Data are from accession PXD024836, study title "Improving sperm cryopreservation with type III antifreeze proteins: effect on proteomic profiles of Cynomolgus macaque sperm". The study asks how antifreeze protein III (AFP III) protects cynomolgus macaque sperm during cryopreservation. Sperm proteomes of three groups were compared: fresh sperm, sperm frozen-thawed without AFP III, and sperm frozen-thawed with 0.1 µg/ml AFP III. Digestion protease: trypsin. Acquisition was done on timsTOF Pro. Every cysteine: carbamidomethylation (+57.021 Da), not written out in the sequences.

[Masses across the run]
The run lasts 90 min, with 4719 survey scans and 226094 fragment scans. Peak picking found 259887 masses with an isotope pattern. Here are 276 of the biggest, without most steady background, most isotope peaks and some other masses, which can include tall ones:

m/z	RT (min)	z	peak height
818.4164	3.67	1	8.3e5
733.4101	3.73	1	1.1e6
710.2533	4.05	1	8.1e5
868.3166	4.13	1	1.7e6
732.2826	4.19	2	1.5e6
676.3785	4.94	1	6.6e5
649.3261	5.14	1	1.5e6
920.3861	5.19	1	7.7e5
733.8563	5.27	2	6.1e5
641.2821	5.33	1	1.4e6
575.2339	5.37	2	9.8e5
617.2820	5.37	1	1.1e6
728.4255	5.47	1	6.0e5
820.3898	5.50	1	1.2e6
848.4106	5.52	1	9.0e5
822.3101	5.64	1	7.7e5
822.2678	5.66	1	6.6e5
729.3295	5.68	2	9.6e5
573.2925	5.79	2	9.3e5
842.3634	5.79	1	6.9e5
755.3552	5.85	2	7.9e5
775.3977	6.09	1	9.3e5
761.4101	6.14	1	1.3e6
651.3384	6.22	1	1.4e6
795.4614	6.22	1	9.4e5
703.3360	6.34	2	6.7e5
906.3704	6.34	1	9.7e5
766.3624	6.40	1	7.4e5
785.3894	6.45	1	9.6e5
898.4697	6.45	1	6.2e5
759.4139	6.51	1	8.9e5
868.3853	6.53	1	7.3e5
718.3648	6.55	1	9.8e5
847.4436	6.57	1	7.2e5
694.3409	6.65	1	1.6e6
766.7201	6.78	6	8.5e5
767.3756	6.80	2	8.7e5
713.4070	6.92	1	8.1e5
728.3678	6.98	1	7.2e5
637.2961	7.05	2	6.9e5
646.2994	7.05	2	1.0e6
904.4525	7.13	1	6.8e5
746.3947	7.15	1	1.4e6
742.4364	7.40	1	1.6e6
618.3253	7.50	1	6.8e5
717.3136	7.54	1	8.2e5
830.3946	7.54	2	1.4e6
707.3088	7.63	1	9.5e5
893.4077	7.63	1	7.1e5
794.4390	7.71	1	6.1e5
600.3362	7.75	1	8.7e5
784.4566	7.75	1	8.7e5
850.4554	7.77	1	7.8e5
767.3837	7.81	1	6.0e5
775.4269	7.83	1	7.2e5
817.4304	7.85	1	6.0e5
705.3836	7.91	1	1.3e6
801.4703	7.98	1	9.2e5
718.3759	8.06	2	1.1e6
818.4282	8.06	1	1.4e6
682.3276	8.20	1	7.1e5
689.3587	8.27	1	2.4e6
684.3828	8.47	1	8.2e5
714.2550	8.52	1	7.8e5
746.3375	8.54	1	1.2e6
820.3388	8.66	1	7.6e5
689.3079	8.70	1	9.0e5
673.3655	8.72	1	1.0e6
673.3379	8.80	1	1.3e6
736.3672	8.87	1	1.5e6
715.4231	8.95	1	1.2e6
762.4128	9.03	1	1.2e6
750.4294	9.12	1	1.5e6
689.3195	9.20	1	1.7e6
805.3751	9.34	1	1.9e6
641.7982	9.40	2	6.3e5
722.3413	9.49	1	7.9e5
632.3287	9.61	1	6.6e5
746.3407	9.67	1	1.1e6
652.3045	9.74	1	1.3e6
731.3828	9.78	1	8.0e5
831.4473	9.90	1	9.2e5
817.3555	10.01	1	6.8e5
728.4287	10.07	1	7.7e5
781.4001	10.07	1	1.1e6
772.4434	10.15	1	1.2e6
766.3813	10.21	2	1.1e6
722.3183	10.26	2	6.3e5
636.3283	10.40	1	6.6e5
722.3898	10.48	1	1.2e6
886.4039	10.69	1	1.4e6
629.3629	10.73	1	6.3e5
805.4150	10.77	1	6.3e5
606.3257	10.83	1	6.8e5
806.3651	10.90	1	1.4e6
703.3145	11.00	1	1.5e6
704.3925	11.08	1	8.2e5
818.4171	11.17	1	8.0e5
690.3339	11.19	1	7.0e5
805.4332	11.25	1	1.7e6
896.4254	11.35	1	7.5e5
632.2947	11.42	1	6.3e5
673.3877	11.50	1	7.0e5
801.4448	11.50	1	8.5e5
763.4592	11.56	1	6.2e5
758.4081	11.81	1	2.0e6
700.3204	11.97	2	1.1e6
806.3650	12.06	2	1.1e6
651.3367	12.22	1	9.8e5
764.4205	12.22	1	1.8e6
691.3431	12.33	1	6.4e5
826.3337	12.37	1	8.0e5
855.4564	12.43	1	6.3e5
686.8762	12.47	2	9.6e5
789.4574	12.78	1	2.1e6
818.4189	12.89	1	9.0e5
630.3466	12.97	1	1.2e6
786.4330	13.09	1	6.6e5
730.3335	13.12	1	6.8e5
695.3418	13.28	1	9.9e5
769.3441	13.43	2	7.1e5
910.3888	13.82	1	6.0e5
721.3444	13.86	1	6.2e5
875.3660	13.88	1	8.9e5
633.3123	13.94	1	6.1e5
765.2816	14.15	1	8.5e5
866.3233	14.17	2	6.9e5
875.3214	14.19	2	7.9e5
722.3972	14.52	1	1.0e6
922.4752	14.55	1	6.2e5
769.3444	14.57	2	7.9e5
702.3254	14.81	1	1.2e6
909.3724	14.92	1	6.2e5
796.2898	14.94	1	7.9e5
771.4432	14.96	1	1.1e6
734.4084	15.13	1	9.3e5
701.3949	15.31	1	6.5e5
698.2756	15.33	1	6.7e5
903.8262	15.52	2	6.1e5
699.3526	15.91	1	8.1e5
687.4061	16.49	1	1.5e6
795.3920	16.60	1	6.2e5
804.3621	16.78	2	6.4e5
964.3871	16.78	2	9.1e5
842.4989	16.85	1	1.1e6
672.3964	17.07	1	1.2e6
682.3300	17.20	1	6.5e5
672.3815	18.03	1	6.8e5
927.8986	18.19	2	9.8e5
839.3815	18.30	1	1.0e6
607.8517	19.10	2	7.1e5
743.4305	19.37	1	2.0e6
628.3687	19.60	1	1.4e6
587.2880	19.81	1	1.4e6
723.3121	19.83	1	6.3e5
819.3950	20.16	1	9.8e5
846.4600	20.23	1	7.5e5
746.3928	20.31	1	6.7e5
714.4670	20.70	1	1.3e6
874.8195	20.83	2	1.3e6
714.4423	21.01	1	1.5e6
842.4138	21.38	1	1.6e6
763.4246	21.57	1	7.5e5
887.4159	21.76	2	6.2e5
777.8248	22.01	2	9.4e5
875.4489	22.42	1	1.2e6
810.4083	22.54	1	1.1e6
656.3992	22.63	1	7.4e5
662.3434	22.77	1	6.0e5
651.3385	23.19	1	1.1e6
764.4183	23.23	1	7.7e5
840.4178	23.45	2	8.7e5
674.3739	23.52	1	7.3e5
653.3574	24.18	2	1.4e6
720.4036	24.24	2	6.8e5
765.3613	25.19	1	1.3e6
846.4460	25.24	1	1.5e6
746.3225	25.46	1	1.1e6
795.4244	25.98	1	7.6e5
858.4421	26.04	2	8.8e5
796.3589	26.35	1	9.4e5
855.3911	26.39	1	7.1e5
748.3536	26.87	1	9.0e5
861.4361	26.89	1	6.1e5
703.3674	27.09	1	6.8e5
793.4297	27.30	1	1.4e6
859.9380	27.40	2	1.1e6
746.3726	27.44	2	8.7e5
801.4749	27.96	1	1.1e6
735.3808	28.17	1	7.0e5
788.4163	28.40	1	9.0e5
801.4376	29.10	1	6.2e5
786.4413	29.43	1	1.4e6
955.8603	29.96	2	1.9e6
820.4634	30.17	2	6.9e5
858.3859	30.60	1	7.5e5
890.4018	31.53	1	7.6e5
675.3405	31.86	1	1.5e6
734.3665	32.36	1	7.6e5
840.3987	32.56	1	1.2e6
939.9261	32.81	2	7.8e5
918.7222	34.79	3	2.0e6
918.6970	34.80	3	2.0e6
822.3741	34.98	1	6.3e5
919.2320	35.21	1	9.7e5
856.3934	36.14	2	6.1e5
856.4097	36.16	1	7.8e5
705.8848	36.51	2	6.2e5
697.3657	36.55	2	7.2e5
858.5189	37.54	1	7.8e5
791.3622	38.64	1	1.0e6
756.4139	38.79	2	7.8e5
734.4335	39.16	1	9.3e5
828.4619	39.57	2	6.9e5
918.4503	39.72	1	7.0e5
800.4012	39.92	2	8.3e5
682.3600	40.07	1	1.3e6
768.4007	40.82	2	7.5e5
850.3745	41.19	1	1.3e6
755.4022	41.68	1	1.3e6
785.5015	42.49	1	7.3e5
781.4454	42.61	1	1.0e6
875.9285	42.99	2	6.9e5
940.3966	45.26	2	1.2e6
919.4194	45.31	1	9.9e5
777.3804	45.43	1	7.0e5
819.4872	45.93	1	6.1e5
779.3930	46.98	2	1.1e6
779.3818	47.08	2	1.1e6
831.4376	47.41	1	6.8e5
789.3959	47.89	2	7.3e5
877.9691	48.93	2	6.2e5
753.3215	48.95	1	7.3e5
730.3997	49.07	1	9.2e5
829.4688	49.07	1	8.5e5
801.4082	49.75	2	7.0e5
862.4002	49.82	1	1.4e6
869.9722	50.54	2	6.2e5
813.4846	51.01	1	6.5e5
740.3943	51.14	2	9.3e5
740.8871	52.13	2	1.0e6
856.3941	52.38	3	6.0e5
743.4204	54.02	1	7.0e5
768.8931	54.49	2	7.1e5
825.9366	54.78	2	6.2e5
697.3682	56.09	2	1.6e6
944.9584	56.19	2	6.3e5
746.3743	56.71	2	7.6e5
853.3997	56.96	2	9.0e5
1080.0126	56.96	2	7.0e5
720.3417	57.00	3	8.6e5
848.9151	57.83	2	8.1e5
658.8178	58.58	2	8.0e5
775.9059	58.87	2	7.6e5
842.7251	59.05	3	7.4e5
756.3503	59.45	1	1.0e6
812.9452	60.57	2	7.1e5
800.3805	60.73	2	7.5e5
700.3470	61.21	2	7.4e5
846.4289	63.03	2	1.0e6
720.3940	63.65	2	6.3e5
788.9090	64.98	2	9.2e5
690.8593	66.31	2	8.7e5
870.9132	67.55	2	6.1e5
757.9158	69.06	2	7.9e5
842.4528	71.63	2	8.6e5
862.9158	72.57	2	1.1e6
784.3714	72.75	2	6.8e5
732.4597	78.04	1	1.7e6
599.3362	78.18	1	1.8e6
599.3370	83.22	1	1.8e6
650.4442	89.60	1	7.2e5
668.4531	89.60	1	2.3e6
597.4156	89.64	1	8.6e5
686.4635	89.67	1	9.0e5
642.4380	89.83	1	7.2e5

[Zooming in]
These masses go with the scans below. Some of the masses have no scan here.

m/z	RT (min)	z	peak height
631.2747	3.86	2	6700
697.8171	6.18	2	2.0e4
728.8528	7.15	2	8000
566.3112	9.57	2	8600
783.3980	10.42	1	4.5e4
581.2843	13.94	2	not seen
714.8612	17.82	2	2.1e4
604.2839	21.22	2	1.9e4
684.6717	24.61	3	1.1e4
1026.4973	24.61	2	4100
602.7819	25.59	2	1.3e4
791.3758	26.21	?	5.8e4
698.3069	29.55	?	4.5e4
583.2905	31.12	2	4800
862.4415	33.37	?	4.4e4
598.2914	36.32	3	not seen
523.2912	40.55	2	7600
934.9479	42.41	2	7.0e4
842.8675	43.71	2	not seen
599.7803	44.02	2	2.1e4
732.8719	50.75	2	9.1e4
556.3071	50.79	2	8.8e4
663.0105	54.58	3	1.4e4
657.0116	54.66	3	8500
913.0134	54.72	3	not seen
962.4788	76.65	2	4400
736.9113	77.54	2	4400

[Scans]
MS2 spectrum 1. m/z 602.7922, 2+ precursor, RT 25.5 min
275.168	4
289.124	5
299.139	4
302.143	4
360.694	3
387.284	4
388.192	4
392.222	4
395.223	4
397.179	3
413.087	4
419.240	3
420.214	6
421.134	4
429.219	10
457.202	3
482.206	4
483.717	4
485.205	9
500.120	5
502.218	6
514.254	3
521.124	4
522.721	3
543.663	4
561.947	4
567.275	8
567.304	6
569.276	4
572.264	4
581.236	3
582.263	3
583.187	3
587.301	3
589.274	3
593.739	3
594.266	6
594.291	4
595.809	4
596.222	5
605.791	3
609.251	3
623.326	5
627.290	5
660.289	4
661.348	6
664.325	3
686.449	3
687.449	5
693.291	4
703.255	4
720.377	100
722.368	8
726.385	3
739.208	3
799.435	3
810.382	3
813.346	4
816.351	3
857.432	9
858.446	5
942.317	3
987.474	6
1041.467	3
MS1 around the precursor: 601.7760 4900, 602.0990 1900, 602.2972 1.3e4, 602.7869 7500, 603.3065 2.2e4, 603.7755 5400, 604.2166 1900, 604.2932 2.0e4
Proposed sequence: AFEHPGFIMR 99%
Fragment assignments:
mz,ion
289.124,y2-NH3
360.694,y6^2+
419.240,y3
429.219,y7^2+
485.205,b4
567.275,y9^2+
582.263,b5
594.291,precursor-NH3^2+
623.326,y5
720.377,y6
857.432,y7

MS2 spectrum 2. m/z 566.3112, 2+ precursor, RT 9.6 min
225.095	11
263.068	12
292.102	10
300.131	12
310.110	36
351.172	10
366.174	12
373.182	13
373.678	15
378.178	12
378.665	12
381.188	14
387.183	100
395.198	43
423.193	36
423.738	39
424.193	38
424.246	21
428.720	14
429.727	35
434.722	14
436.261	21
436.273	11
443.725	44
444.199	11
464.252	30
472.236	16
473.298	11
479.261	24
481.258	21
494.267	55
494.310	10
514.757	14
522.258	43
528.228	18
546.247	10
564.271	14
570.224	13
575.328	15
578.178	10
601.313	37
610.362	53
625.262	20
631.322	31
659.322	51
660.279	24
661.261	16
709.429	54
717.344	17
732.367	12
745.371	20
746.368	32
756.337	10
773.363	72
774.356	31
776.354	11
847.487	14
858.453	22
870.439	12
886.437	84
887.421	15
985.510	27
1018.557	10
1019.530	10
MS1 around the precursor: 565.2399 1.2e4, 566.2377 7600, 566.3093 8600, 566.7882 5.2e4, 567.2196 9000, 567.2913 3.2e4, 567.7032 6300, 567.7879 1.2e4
Proposed sequence: LGDHVHNLVK 99%
Fragment assignments:
mz,ion
310.110,GDH internal
351.172,VHN internal
378.178,b7-H2O^2+
378.665,b7-NH3^2+
387.183,b7^2+
395.198,a4
423.193,b4
423.738,y7^2+
434.722,b8-H2O^2+
443.725,b8^2+
473.298,y4
481.258,y8^2+
494.267,a5
522.258,b5
610.362,y5
631.322,a6
659.322,b6
709.429,y6
756.337,b7-NH3
773.363,b7
858.453,a8
886.437,b8
985.510,b9

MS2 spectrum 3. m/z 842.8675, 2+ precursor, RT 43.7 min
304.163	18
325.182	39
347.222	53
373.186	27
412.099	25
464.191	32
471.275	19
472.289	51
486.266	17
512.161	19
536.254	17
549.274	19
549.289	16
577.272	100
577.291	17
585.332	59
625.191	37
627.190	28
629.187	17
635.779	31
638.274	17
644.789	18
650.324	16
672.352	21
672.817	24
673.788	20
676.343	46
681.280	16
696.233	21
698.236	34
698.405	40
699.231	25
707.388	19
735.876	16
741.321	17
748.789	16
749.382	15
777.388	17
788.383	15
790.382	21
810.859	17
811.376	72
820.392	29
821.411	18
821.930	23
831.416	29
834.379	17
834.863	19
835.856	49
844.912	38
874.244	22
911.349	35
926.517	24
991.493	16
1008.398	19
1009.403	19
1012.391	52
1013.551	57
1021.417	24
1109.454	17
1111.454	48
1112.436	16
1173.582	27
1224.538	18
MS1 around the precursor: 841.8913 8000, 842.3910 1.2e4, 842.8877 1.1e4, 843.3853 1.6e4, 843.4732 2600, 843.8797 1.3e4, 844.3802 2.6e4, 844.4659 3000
Proposed sequence: CGMYCSDLLNPNLK 85%
Fragment assignments:
mz,ion
512.161,b4
585.332,y5
698.405,y6
874.244,b7
926.517,y8
1013.551,y9
1173.582,y10

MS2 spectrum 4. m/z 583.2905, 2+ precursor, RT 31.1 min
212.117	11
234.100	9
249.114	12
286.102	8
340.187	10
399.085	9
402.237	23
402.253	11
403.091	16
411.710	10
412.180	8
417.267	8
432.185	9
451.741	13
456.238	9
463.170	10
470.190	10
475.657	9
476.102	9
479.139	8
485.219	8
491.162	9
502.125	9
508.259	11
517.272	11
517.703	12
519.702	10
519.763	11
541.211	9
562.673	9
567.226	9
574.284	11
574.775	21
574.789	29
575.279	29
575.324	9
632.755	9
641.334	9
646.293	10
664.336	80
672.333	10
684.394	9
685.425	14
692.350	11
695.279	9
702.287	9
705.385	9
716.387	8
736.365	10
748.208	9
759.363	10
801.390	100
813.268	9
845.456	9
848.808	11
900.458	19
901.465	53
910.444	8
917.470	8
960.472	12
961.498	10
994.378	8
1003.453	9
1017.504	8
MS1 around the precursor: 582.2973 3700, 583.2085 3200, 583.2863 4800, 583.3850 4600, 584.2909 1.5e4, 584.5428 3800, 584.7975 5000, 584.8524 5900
Proposed sequence: QHVHFDGLGR 99%
Fragment assignments:
mz,ion
402.253,y4
485.219,b4-NH3
517.272,y5
574.284,precursor-H2O^2+
574.789,precursor-NH3^2+
664.336,y6
801.390,y7
900.458,y8

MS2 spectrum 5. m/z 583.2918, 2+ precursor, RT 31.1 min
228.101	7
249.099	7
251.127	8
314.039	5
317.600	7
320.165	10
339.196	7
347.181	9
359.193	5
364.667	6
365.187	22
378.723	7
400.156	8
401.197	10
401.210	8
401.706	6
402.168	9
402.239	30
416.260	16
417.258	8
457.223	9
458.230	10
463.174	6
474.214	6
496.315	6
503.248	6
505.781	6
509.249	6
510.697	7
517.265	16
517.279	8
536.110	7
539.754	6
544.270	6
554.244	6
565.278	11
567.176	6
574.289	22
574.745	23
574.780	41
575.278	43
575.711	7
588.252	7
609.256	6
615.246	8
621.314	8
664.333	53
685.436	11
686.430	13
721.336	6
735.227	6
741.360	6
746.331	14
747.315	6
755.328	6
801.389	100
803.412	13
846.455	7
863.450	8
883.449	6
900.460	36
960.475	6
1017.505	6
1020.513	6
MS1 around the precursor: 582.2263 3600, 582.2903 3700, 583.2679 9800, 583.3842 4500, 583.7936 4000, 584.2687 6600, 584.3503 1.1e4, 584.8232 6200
The same precursor as scan 4 and at about the same time. Shared peaks include scan 4's y5, y6, y7 and y8.
Proposed sequence: QHVHFDGLGR 99%
Fragment assignments:
mz,ion
249.099,b2-NH3
347.181,b3-H2O
365.187,b3
400.156,HFD internal
401.197,y7^2+
402.239,y4
517.265,y5
574.289,precursor-H2O^2+
574.780,precursor-NH3^2+
575.278,precursor-NH3^2+ M+1
664.333,y6
746.331,b6-H2O
747.315,b6-NH3
801.389,y7
900.460,y8

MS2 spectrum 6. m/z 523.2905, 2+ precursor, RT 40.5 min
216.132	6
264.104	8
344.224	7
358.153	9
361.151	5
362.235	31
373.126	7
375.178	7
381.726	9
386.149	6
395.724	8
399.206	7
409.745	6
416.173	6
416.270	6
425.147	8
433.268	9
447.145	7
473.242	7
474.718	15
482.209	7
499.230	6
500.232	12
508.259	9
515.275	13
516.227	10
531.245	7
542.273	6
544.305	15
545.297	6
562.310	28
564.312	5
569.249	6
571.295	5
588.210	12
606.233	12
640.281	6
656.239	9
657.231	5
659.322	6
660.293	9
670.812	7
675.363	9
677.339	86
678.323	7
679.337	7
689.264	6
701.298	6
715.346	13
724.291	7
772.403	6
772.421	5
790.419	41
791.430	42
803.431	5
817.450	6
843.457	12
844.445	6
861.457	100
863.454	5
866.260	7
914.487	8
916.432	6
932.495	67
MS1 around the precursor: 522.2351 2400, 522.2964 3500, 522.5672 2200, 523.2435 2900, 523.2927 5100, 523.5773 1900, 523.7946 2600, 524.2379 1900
Proposed sequence: LAAIDEASKK 99%
Fragment assignments:
mz,ion
216.132,SK internal
344.224,y3-H2O
358.153,IDE internal
362.235,y3
433.268,y4
544.305,y5-H2O
562.310,y5
659.322,y6-H2O
677.339,y6
772.421,y7-H2O
790.419,y7
843.457,y8-H2O
861.457,y8
914.487,y9-H2O
932.495,y9

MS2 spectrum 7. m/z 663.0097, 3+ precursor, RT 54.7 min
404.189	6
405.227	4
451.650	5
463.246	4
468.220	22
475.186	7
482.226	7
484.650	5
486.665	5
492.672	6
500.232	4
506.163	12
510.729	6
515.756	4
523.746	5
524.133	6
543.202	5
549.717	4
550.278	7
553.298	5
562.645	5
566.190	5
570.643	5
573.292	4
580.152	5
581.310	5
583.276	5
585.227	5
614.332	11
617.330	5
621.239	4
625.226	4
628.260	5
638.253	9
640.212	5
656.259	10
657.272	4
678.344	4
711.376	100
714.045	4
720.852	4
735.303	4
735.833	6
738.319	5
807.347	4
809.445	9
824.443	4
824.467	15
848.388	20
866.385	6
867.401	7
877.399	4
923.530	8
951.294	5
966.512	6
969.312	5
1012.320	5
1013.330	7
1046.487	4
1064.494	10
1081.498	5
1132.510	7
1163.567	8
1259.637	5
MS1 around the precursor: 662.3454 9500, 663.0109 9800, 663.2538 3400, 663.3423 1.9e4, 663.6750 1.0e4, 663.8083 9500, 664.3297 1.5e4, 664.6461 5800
Proposed sequence: EPEHYPLPTVLPPLCPK 90%
Fragment assignments:
mz,ion
404.189,y3
468.220,PPLC internal
475.186,b4-H2O
482.226,b8^2+
523.746,b9-H2O^2+
573.292,b10-H2O^2+
614.332,y5
638.253,b5-H2O
656.259,b5
678.344,b12-H2O^2+
711.376,y6
735.303,b6-H2O
824.467,y7
848.388,b7-H2O
866.385,b7
923.530,y8
1046.487,b9-H2O
1064.494,b9
1163.567,b10

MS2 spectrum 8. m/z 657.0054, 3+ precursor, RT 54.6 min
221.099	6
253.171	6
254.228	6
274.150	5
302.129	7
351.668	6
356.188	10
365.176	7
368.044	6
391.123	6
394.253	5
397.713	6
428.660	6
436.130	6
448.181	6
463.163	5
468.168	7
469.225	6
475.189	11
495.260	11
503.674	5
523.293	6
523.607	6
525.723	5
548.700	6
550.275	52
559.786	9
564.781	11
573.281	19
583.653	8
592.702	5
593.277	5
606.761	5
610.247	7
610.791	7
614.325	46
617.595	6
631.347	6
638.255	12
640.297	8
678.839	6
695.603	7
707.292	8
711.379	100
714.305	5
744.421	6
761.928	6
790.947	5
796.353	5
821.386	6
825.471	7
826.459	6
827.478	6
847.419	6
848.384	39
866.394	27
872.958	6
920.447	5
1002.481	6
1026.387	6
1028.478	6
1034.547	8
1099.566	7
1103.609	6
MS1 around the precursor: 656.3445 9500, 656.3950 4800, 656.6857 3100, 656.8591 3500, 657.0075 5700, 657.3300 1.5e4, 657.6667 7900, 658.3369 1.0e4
Proposed sequence: no reliable match

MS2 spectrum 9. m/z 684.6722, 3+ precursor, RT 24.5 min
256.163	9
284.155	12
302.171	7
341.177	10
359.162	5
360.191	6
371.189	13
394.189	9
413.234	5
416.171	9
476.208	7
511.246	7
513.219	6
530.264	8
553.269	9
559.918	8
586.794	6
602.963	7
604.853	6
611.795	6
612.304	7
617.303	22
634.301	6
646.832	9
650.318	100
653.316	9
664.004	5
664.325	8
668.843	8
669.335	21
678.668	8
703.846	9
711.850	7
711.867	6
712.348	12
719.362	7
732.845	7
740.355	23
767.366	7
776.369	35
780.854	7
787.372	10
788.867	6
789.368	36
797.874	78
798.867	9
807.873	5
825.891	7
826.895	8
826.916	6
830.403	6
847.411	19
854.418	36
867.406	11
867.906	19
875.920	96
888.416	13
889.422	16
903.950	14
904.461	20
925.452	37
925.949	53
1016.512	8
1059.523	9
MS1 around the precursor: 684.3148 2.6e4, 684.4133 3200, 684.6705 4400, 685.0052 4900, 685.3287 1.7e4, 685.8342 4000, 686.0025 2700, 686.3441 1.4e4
Proposed sequence: TTVGVDGSLYK[Carbamyl]THPQYSR 90%
Fragment assignments:
mz,ion
256.163,VGV internal
284.155,b3-H2O
302.171,b3
341.177,b4-H2O
371.189,VGVD internal
394.189,y6^2+
476.208,PQYS internal
530.264,y8^2+
553.269,y4
611.795,y9^2+
617.303,y16^3+
650.318,y5
678.668,precursor-H2O^3+
711.850,y11^2+
740.355,y12^2+
787.372,y6
788.867,y13-H2O^2+
789.368,y13-NH3^2+
797.874,y13^2+
847.411,y14^2+
867.406,y15-NH3^2+
867.906,y15-NH3^2+ M+1
875.920,y15^2+
888.416,y7
925.452,y16^2+
925.949,y16^2+ M+1
1059.523,y8

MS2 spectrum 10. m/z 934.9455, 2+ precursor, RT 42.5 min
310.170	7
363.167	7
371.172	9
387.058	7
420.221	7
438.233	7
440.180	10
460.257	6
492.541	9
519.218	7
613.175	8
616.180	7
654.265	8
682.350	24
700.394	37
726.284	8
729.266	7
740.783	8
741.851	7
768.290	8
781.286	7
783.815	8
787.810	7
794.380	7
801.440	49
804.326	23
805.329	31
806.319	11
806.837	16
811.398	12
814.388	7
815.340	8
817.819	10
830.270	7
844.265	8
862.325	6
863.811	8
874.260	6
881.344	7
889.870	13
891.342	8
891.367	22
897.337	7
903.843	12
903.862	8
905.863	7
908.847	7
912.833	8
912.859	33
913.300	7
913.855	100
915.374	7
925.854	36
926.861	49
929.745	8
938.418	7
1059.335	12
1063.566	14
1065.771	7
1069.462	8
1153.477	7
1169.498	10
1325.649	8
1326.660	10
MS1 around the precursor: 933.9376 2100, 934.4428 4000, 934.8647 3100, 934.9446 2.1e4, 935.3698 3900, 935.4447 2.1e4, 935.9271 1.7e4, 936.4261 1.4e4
Proposed sequence: GTQEQDFYVTPETVVR 90%
Fragment assignments:
mz,ion
700.394,y6
801.440,y7
806.319,b7
1063.566,y9
1169.498,b10
1325.649,y11
1326.660,y11 M+1

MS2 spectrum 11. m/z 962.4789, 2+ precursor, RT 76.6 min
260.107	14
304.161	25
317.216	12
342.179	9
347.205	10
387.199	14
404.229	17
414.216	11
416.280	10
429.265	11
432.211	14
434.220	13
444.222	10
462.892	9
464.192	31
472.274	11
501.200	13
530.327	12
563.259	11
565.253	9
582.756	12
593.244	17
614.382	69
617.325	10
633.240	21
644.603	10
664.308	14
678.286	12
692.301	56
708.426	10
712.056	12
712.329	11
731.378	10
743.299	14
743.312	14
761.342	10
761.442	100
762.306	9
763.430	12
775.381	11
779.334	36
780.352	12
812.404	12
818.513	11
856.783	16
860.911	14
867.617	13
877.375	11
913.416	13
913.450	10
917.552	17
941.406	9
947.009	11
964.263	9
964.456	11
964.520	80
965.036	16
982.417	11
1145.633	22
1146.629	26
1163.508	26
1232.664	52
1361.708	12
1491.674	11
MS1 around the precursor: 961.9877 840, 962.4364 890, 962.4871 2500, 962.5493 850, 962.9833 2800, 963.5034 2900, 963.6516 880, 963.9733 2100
Proposed sequence: VGFAGMESPMGVFPTVLGK 99%
Fragment assignments:
mz,ion
304.161,b3
317.216,y3
414.216,b5-H2O
416.280,y4
563.259,b6
614.382,y6
664.308,a7
692.301,b7
761.442,y7
775.381,y15^2+
779.334,b8
917.552,y9
1145.633,y11
1146.629,y11 M+1
1163.508,b12
1232.664,y12
1361.708,y13

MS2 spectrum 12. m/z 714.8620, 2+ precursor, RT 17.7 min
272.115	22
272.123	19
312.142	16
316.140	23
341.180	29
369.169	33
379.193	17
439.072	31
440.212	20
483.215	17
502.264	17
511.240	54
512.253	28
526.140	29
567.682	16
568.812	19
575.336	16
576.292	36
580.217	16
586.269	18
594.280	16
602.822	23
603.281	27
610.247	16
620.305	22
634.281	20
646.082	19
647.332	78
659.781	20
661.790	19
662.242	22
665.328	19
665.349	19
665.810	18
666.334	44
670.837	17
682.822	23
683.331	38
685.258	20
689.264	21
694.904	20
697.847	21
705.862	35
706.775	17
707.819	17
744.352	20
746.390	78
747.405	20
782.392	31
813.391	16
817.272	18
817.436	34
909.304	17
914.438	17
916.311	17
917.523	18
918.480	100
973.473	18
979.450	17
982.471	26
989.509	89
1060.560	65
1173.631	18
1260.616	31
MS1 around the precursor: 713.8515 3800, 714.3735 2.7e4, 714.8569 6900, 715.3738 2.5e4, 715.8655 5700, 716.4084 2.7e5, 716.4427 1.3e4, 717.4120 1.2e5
Proposed sequence: PAAEAATAVAENSVK 99%
Fragment assignments:
mz,ion
272.123,AAE internal
341.180,a4
369.169,b4
440.212,b5
511.240,b6
576.292,y5
594.280,b7-H2O
647.332,y6
665.328,b8-H2O
666.334,y14^2+
683.331,b8
705.862,precursor-H2O^2+
746.390,y7
782.392,b9
817.436,y8
918.480,y9
982.471,b11
989.509,y10
1060.560,y11
1260.616,y13

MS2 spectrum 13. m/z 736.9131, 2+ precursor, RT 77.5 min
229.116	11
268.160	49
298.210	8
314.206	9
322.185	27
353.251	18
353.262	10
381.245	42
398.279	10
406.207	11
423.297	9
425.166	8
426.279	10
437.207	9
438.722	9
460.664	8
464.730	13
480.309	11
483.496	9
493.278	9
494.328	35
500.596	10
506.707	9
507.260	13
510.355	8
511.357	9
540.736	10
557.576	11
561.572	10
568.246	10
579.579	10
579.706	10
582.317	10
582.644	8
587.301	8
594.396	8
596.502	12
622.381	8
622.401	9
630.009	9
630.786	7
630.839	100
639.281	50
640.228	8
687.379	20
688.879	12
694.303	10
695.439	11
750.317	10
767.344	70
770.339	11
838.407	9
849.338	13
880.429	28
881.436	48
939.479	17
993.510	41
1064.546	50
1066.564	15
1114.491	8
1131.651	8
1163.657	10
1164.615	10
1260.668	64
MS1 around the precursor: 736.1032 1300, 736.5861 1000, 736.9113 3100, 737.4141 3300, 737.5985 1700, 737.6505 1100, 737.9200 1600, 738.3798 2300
Proposed sequence: VIPVALLQAMDFR 99%
Fragment assignments:
mz,ion
298.210,ALL internal
322.185,y2
381.245,IPVA internal
437.207,y3
480.309,b5
494.328,PVALL internal
568.246,y4
582.317,y10^2+
630.839,y11^2+
639.281,y5
687.379,y12^2+
750.317,y6-NH3
767.344,y6
880.429,y7
993.510,y8
1064.546,y9
1260.668,y11

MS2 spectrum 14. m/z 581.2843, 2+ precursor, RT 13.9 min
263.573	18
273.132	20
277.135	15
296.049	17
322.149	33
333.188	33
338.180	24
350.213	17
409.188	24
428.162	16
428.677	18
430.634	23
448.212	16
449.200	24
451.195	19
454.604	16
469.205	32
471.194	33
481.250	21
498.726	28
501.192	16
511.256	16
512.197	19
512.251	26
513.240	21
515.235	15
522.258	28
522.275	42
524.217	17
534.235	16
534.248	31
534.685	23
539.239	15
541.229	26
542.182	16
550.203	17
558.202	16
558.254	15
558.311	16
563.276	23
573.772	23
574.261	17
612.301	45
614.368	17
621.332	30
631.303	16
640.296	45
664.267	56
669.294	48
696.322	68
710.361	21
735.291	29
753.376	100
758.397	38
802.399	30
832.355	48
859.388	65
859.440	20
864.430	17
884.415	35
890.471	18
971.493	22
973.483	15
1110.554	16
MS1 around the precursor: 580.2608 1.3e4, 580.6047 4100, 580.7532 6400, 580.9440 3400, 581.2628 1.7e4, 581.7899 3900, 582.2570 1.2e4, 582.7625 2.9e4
Proposed sequence: SSQTHVLMMK 99%
Fragment assignments:
mz,ion
338.180,THV internal
350.213,HVL internal
409.188,y3
481.250,HVLM internal
522.275,y4
541.229,b5
612.301,a6
621.332,y5
640.296,b6
753.376,b7
758.397,y6
859.440,y7
884.415,b8

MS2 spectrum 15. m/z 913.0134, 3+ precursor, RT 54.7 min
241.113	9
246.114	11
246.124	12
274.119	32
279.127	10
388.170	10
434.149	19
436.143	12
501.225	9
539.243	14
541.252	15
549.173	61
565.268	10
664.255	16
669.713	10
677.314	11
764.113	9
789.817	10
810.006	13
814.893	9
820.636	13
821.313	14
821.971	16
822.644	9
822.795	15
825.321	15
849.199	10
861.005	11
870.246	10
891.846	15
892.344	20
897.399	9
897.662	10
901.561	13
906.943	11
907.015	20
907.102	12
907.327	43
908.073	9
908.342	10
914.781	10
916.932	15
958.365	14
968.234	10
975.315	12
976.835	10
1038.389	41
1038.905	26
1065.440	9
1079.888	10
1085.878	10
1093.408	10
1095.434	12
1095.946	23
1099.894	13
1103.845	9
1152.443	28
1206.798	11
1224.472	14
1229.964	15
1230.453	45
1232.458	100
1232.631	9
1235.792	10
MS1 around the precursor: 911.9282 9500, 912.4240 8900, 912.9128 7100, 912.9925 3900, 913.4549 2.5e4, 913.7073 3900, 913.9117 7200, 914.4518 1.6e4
Proposed sequence: CLCDLYMHPYCCCDLHPYPY 90%
Fragment assignments:
mz,ion
246.124,a2
274.119,b2
279.127,y2
434.149,b3
539.243,y4
549.173,b4
821.971,y18^3+
825.321,b6
907.015,precursor-H2O^3+
907.327,precursor-NH3^3+
1038.389,y15^2+
1093.408,b8
1099.894,b16^2+
1152.443,y17^2+
1224.472,y9
1232.458,y18^2+

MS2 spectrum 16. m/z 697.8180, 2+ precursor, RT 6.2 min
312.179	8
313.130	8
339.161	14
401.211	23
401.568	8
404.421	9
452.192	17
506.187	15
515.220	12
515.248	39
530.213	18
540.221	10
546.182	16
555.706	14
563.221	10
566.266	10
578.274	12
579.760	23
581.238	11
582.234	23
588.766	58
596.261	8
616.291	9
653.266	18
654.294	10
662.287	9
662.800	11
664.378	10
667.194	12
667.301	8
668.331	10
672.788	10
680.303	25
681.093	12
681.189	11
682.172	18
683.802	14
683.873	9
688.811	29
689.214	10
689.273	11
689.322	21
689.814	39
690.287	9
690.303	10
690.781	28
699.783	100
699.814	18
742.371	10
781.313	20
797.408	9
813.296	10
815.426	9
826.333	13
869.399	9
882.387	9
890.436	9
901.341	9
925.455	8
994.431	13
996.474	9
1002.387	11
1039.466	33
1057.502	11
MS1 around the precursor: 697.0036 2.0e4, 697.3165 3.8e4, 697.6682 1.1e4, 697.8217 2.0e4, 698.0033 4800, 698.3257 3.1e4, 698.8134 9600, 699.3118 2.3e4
Proposed sequence: AFHN[Ammonia-loss]EAQVNPER 70%
Fragment assignments:
mz,ion
401.211,y3
515.248,y4
579.760,y10-H2O^2+
582.234,b5
588.766,y10^2+
653.266,b6
662.287,y11^2+
688.811,precursor-H2O^2+
689.322,precursor-NH3^2+
742.371,y6
781.313,b7
925.455,y8-NH3
994.431,b9
1039.466,y9

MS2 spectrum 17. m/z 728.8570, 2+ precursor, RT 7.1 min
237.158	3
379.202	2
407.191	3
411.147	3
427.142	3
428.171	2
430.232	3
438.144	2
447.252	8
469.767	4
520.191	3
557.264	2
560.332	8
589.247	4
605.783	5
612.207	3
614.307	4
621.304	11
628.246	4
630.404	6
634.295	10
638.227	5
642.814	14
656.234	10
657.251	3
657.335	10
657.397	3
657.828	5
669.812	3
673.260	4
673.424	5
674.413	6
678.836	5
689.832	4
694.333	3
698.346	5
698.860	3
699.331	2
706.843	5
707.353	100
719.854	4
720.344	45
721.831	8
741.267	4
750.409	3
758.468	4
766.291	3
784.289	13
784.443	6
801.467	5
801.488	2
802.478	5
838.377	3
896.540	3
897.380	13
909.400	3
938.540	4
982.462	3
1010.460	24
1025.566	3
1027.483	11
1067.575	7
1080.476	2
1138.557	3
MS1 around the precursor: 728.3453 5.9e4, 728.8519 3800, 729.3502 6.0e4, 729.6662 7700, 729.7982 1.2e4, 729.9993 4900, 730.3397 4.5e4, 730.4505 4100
Proposed sequence: TAGCEHQLLKEK[Carbamyl] 55%; TAGCEHQLLK[Carbamyl]EK 35%
Too few site-determining ions to place the modification firmly.
Fragment assignments (first sequence):
mz,ion
379.202,HQL internal
430.232,y3-NH3
447.252,y3
469.767,y7^2+
560.332,y4
605.783,y9-NH3^2+
614.307,y9^2+
628.246,a6
634.295,b11^2+
638.227,b6-H2O
642.814,y10^2+
656.234,b6
669.812,y11-NH3^2+
673.424,y5
719.854,precursor-H2O^2+
720.344,precursor-NH3^2+
766.291,b7-H2O
784.289,b7
784.443,y6-NH3
801.488,y6
897.380,b8
938.540,y7
982.462,a9
1010.460,b9
1067.575,y8
1138.557,b10

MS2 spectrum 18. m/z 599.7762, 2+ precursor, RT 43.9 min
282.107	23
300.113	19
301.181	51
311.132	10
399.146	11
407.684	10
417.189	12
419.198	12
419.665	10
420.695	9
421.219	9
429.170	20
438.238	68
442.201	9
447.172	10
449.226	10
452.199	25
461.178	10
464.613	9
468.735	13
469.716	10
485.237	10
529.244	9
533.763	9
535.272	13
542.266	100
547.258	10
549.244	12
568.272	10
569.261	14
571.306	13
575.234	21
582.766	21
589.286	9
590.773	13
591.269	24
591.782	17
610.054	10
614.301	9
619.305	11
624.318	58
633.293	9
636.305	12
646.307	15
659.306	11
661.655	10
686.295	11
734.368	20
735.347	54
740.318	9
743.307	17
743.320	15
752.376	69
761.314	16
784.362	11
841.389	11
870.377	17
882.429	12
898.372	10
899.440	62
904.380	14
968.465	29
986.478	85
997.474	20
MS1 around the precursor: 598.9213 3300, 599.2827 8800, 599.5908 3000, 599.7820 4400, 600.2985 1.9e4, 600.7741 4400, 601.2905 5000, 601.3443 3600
Proposed sequence: DPSFQWHGPK 99%
Fragment assignments:
mz,ion
282.107,b3-H2O
300.113,b3
301.181,y3
421.219,y4-NH3
429.170,b4-H2O
438.238,y4
452.199,QWH internal
542.266,y9^2+
575.234,b5
590.773,precursor-H2O^2+
591.269,precursor-NH3^2+
624.318,y5
735.347,y6-NH3
743.307,b6-H2O
752.376,y6
761.314,b6
870.377,a7
882.429,y7-NH3
898.372,b7
899.440,y7
968.465,y8-H2O
986.478,y8

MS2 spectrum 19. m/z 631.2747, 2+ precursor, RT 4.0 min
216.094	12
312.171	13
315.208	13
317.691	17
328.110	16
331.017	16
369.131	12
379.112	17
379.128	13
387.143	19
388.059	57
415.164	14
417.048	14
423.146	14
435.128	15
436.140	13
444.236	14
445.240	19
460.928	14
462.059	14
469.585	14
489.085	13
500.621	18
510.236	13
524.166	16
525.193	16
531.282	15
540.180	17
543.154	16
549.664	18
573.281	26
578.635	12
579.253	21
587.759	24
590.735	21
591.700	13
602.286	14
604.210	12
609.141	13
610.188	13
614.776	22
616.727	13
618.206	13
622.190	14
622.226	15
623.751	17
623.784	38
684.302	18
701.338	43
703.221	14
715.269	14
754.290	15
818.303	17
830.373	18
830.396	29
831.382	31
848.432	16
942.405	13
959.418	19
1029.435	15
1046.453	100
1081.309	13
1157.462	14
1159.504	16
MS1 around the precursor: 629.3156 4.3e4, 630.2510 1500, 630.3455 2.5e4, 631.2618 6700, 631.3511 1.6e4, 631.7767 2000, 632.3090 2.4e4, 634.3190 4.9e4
Proposed sequence: SQSEEQEEPAK 99%
Fragment assignments:
mz,ion
216.094,b2
444.236,y4
573.281,y5
579.253,y10-NH3^2+
587.759,y10^2+
684.302,y6-NH3
701.338,y6
818.303,b7
830.373,y7
942.405,y8-NH3
959.418,y8
1029.435,y9-NH3
1046.453,y9
1157.462,y10-NH3

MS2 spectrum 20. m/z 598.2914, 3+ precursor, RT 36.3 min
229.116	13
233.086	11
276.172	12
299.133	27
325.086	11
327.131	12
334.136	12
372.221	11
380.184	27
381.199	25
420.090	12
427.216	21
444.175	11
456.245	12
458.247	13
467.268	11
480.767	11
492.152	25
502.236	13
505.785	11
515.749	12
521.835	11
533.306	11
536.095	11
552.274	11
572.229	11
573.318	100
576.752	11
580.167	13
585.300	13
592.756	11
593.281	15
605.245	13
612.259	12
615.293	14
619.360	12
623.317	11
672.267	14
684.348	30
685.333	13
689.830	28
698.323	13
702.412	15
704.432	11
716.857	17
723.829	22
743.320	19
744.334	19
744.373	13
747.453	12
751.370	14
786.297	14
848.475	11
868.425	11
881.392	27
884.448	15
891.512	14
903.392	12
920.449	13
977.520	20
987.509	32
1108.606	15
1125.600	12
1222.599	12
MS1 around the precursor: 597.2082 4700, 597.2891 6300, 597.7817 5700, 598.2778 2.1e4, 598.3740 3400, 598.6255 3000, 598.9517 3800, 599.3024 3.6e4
Proposed sequence: [Glu->pyro-Glu]-EAGSVENFEFKPELSK 35%
Fragment assignments:
mz,ion
299.133,a4
327.131,b4
573.318,y5
684.348,y11^2+
723.829,b13^2+
848.475,y7
977.520,y8

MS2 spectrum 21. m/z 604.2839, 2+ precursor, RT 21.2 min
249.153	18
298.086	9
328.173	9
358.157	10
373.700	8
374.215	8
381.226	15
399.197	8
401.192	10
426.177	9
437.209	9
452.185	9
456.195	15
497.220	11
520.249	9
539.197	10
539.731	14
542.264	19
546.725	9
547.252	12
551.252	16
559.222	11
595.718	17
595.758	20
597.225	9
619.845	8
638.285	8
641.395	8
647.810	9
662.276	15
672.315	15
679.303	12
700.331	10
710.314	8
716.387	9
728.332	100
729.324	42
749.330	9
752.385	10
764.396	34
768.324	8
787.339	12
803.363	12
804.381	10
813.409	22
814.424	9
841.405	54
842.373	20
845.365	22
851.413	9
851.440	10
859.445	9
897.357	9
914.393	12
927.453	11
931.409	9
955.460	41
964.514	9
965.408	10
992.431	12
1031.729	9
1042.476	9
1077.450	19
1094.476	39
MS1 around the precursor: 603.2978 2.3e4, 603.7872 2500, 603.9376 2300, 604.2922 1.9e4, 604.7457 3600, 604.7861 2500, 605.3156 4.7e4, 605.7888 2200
Proposed sequence: IYQHEGINSF 99%
Fragment assignments:
mz,ion
249.153,a2
437.209,HEGI internal
452.185,QHEG internal
520.249,y5-NH3
542.264,b4
595.758,precursor-NH3^2+
700.331,a6
710.314,b6-H2O
728.332,b6
803.363,y7
813.409,a7
841.405,b7
914.393,y8-NH3
927.453,a8
931.409,y8
955.460,b8
1042.476,b9
1077.450,y9-NH3
1094.476,y9

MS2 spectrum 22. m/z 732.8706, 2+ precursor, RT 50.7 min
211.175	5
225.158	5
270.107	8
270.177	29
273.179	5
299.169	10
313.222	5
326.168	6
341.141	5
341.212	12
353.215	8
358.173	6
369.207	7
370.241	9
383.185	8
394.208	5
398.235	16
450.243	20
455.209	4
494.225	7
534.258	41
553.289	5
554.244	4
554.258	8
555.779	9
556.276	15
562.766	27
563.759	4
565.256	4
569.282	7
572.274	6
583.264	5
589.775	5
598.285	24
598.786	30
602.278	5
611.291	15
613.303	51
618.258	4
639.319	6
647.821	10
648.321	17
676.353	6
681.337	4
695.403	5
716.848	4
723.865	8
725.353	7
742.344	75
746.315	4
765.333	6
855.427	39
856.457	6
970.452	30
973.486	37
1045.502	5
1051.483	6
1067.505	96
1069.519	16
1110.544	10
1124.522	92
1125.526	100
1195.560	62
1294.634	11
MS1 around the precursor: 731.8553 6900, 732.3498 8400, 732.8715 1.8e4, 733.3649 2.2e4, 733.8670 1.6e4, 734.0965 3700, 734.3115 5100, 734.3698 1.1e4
Proposed sequence: GLVAGPDLEYFQR 99%
Fragment assignments:
mz,ion
270.107,GPD internal
270.177,b3
313.222,a4
326.168,PDL internal
341.141,AGPD internal
341.212,b4
370.241,a5
398.235,b5
450.243,y3
455.209,PDLE internal
534.258,y8^2+
554.258,y9-NH3^2+
562.766,y9^2+
589.775,y10-NH3^2+
598.285,y10^2+
598.786,y10^2+ M+1
613.303,y4
647.821,y11^2+
723.865,precursor-H2O^2+
742.344,y5
765.333,PDLEYF internal
855.427,y6
970.452,y7
1067.505,y8
1124.522,y9
1125.526,y9 M+1
1195.560,y10
1294.634,y11

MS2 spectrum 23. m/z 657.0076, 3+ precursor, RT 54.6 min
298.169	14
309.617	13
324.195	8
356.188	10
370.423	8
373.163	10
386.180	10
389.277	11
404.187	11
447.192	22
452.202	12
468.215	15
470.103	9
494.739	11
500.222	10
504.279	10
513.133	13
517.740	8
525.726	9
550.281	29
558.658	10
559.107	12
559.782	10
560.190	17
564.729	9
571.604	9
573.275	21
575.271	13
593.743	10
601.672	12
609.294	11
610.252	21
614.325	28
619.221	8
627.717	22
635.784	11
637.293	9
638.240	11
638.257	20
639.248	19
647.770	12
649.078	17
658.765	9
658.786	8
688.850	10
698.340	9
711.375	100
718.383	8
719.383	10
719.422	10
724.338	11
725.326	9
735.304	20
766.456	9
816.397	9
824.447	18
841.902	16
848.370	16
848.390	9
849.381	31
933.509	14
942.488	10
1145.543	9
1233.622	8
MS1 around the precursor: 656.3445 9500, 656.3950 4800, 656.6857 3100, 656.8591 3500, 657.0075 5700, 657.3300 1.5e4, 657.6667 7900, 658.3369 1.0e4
Proposed sequence: [Glu->pyro-Glu]-EPEHYPLPTVLPPLCPK 30%
Fragment assignments:
mz,ion
356.188,y6^2+
386.180,y3-H2O
404.187,y3
504.279,y9-NH3^2+
573.275,b10^2+
610.252,a5
614.325,y5
638.257,b5
711.375,y6
735.304,b6
824.447,y7
848.390,b7
1145.543,b10

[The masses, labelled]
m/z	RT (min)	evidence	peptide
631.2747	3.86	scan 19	SQSEEQEEPAK
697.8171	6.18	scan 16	AFHN[Ammonia-loss]EAQVNPER (uncertain)
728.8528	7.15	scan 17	TAGCEHQLLKEK[Carbamyl] (site uncertain)
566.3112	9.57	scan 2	LGDHVHNLVK
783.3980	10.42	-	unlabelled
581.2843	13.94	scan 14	SSQTHVLMMK
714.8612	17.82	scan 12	PAAEAATAVAENSVK
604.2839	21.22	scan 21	IYQHEGINSF
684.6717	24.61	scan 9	TTVGVDGSLYK[Carbamyl]THPQYSR
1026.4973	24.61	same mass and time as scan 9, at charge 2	TTVGVDGSLYK[Carbamyl]THPQYSR
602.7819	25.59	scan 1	AFEHPGFIMR
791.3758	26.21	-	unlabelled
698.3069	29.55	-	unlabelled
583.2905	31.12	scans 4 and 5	QHVHFDGLGR
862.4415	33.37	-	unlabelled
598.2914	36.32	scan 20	[Glu->pyro-Glu]-EAGSVENFEFKPELSK (only a guess)
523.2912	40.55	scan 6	LAAIDEASKK
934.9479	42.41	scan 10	GTQEQDFYVTPETVVR
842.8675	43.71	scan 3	CGMYCSDLLNPNLK
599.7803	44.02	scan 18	DPSFQWHGPK
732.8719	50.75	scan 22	GLVAGPDLEYFQR
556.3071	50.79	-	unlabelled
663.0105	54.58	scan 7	EPEHYPLPTVLPPLCPK
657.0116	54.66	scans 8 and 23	[Glu->pyro-Glu]-EPEHYPLPTVLPPLCPK (only a guess)
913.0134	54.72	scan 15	CLCDLYMHPYCCCDLHPYPY
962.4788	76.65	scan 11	VGFAGMESPMGVFPTVLGK
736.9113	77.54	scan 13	VIPVALLQAMDFR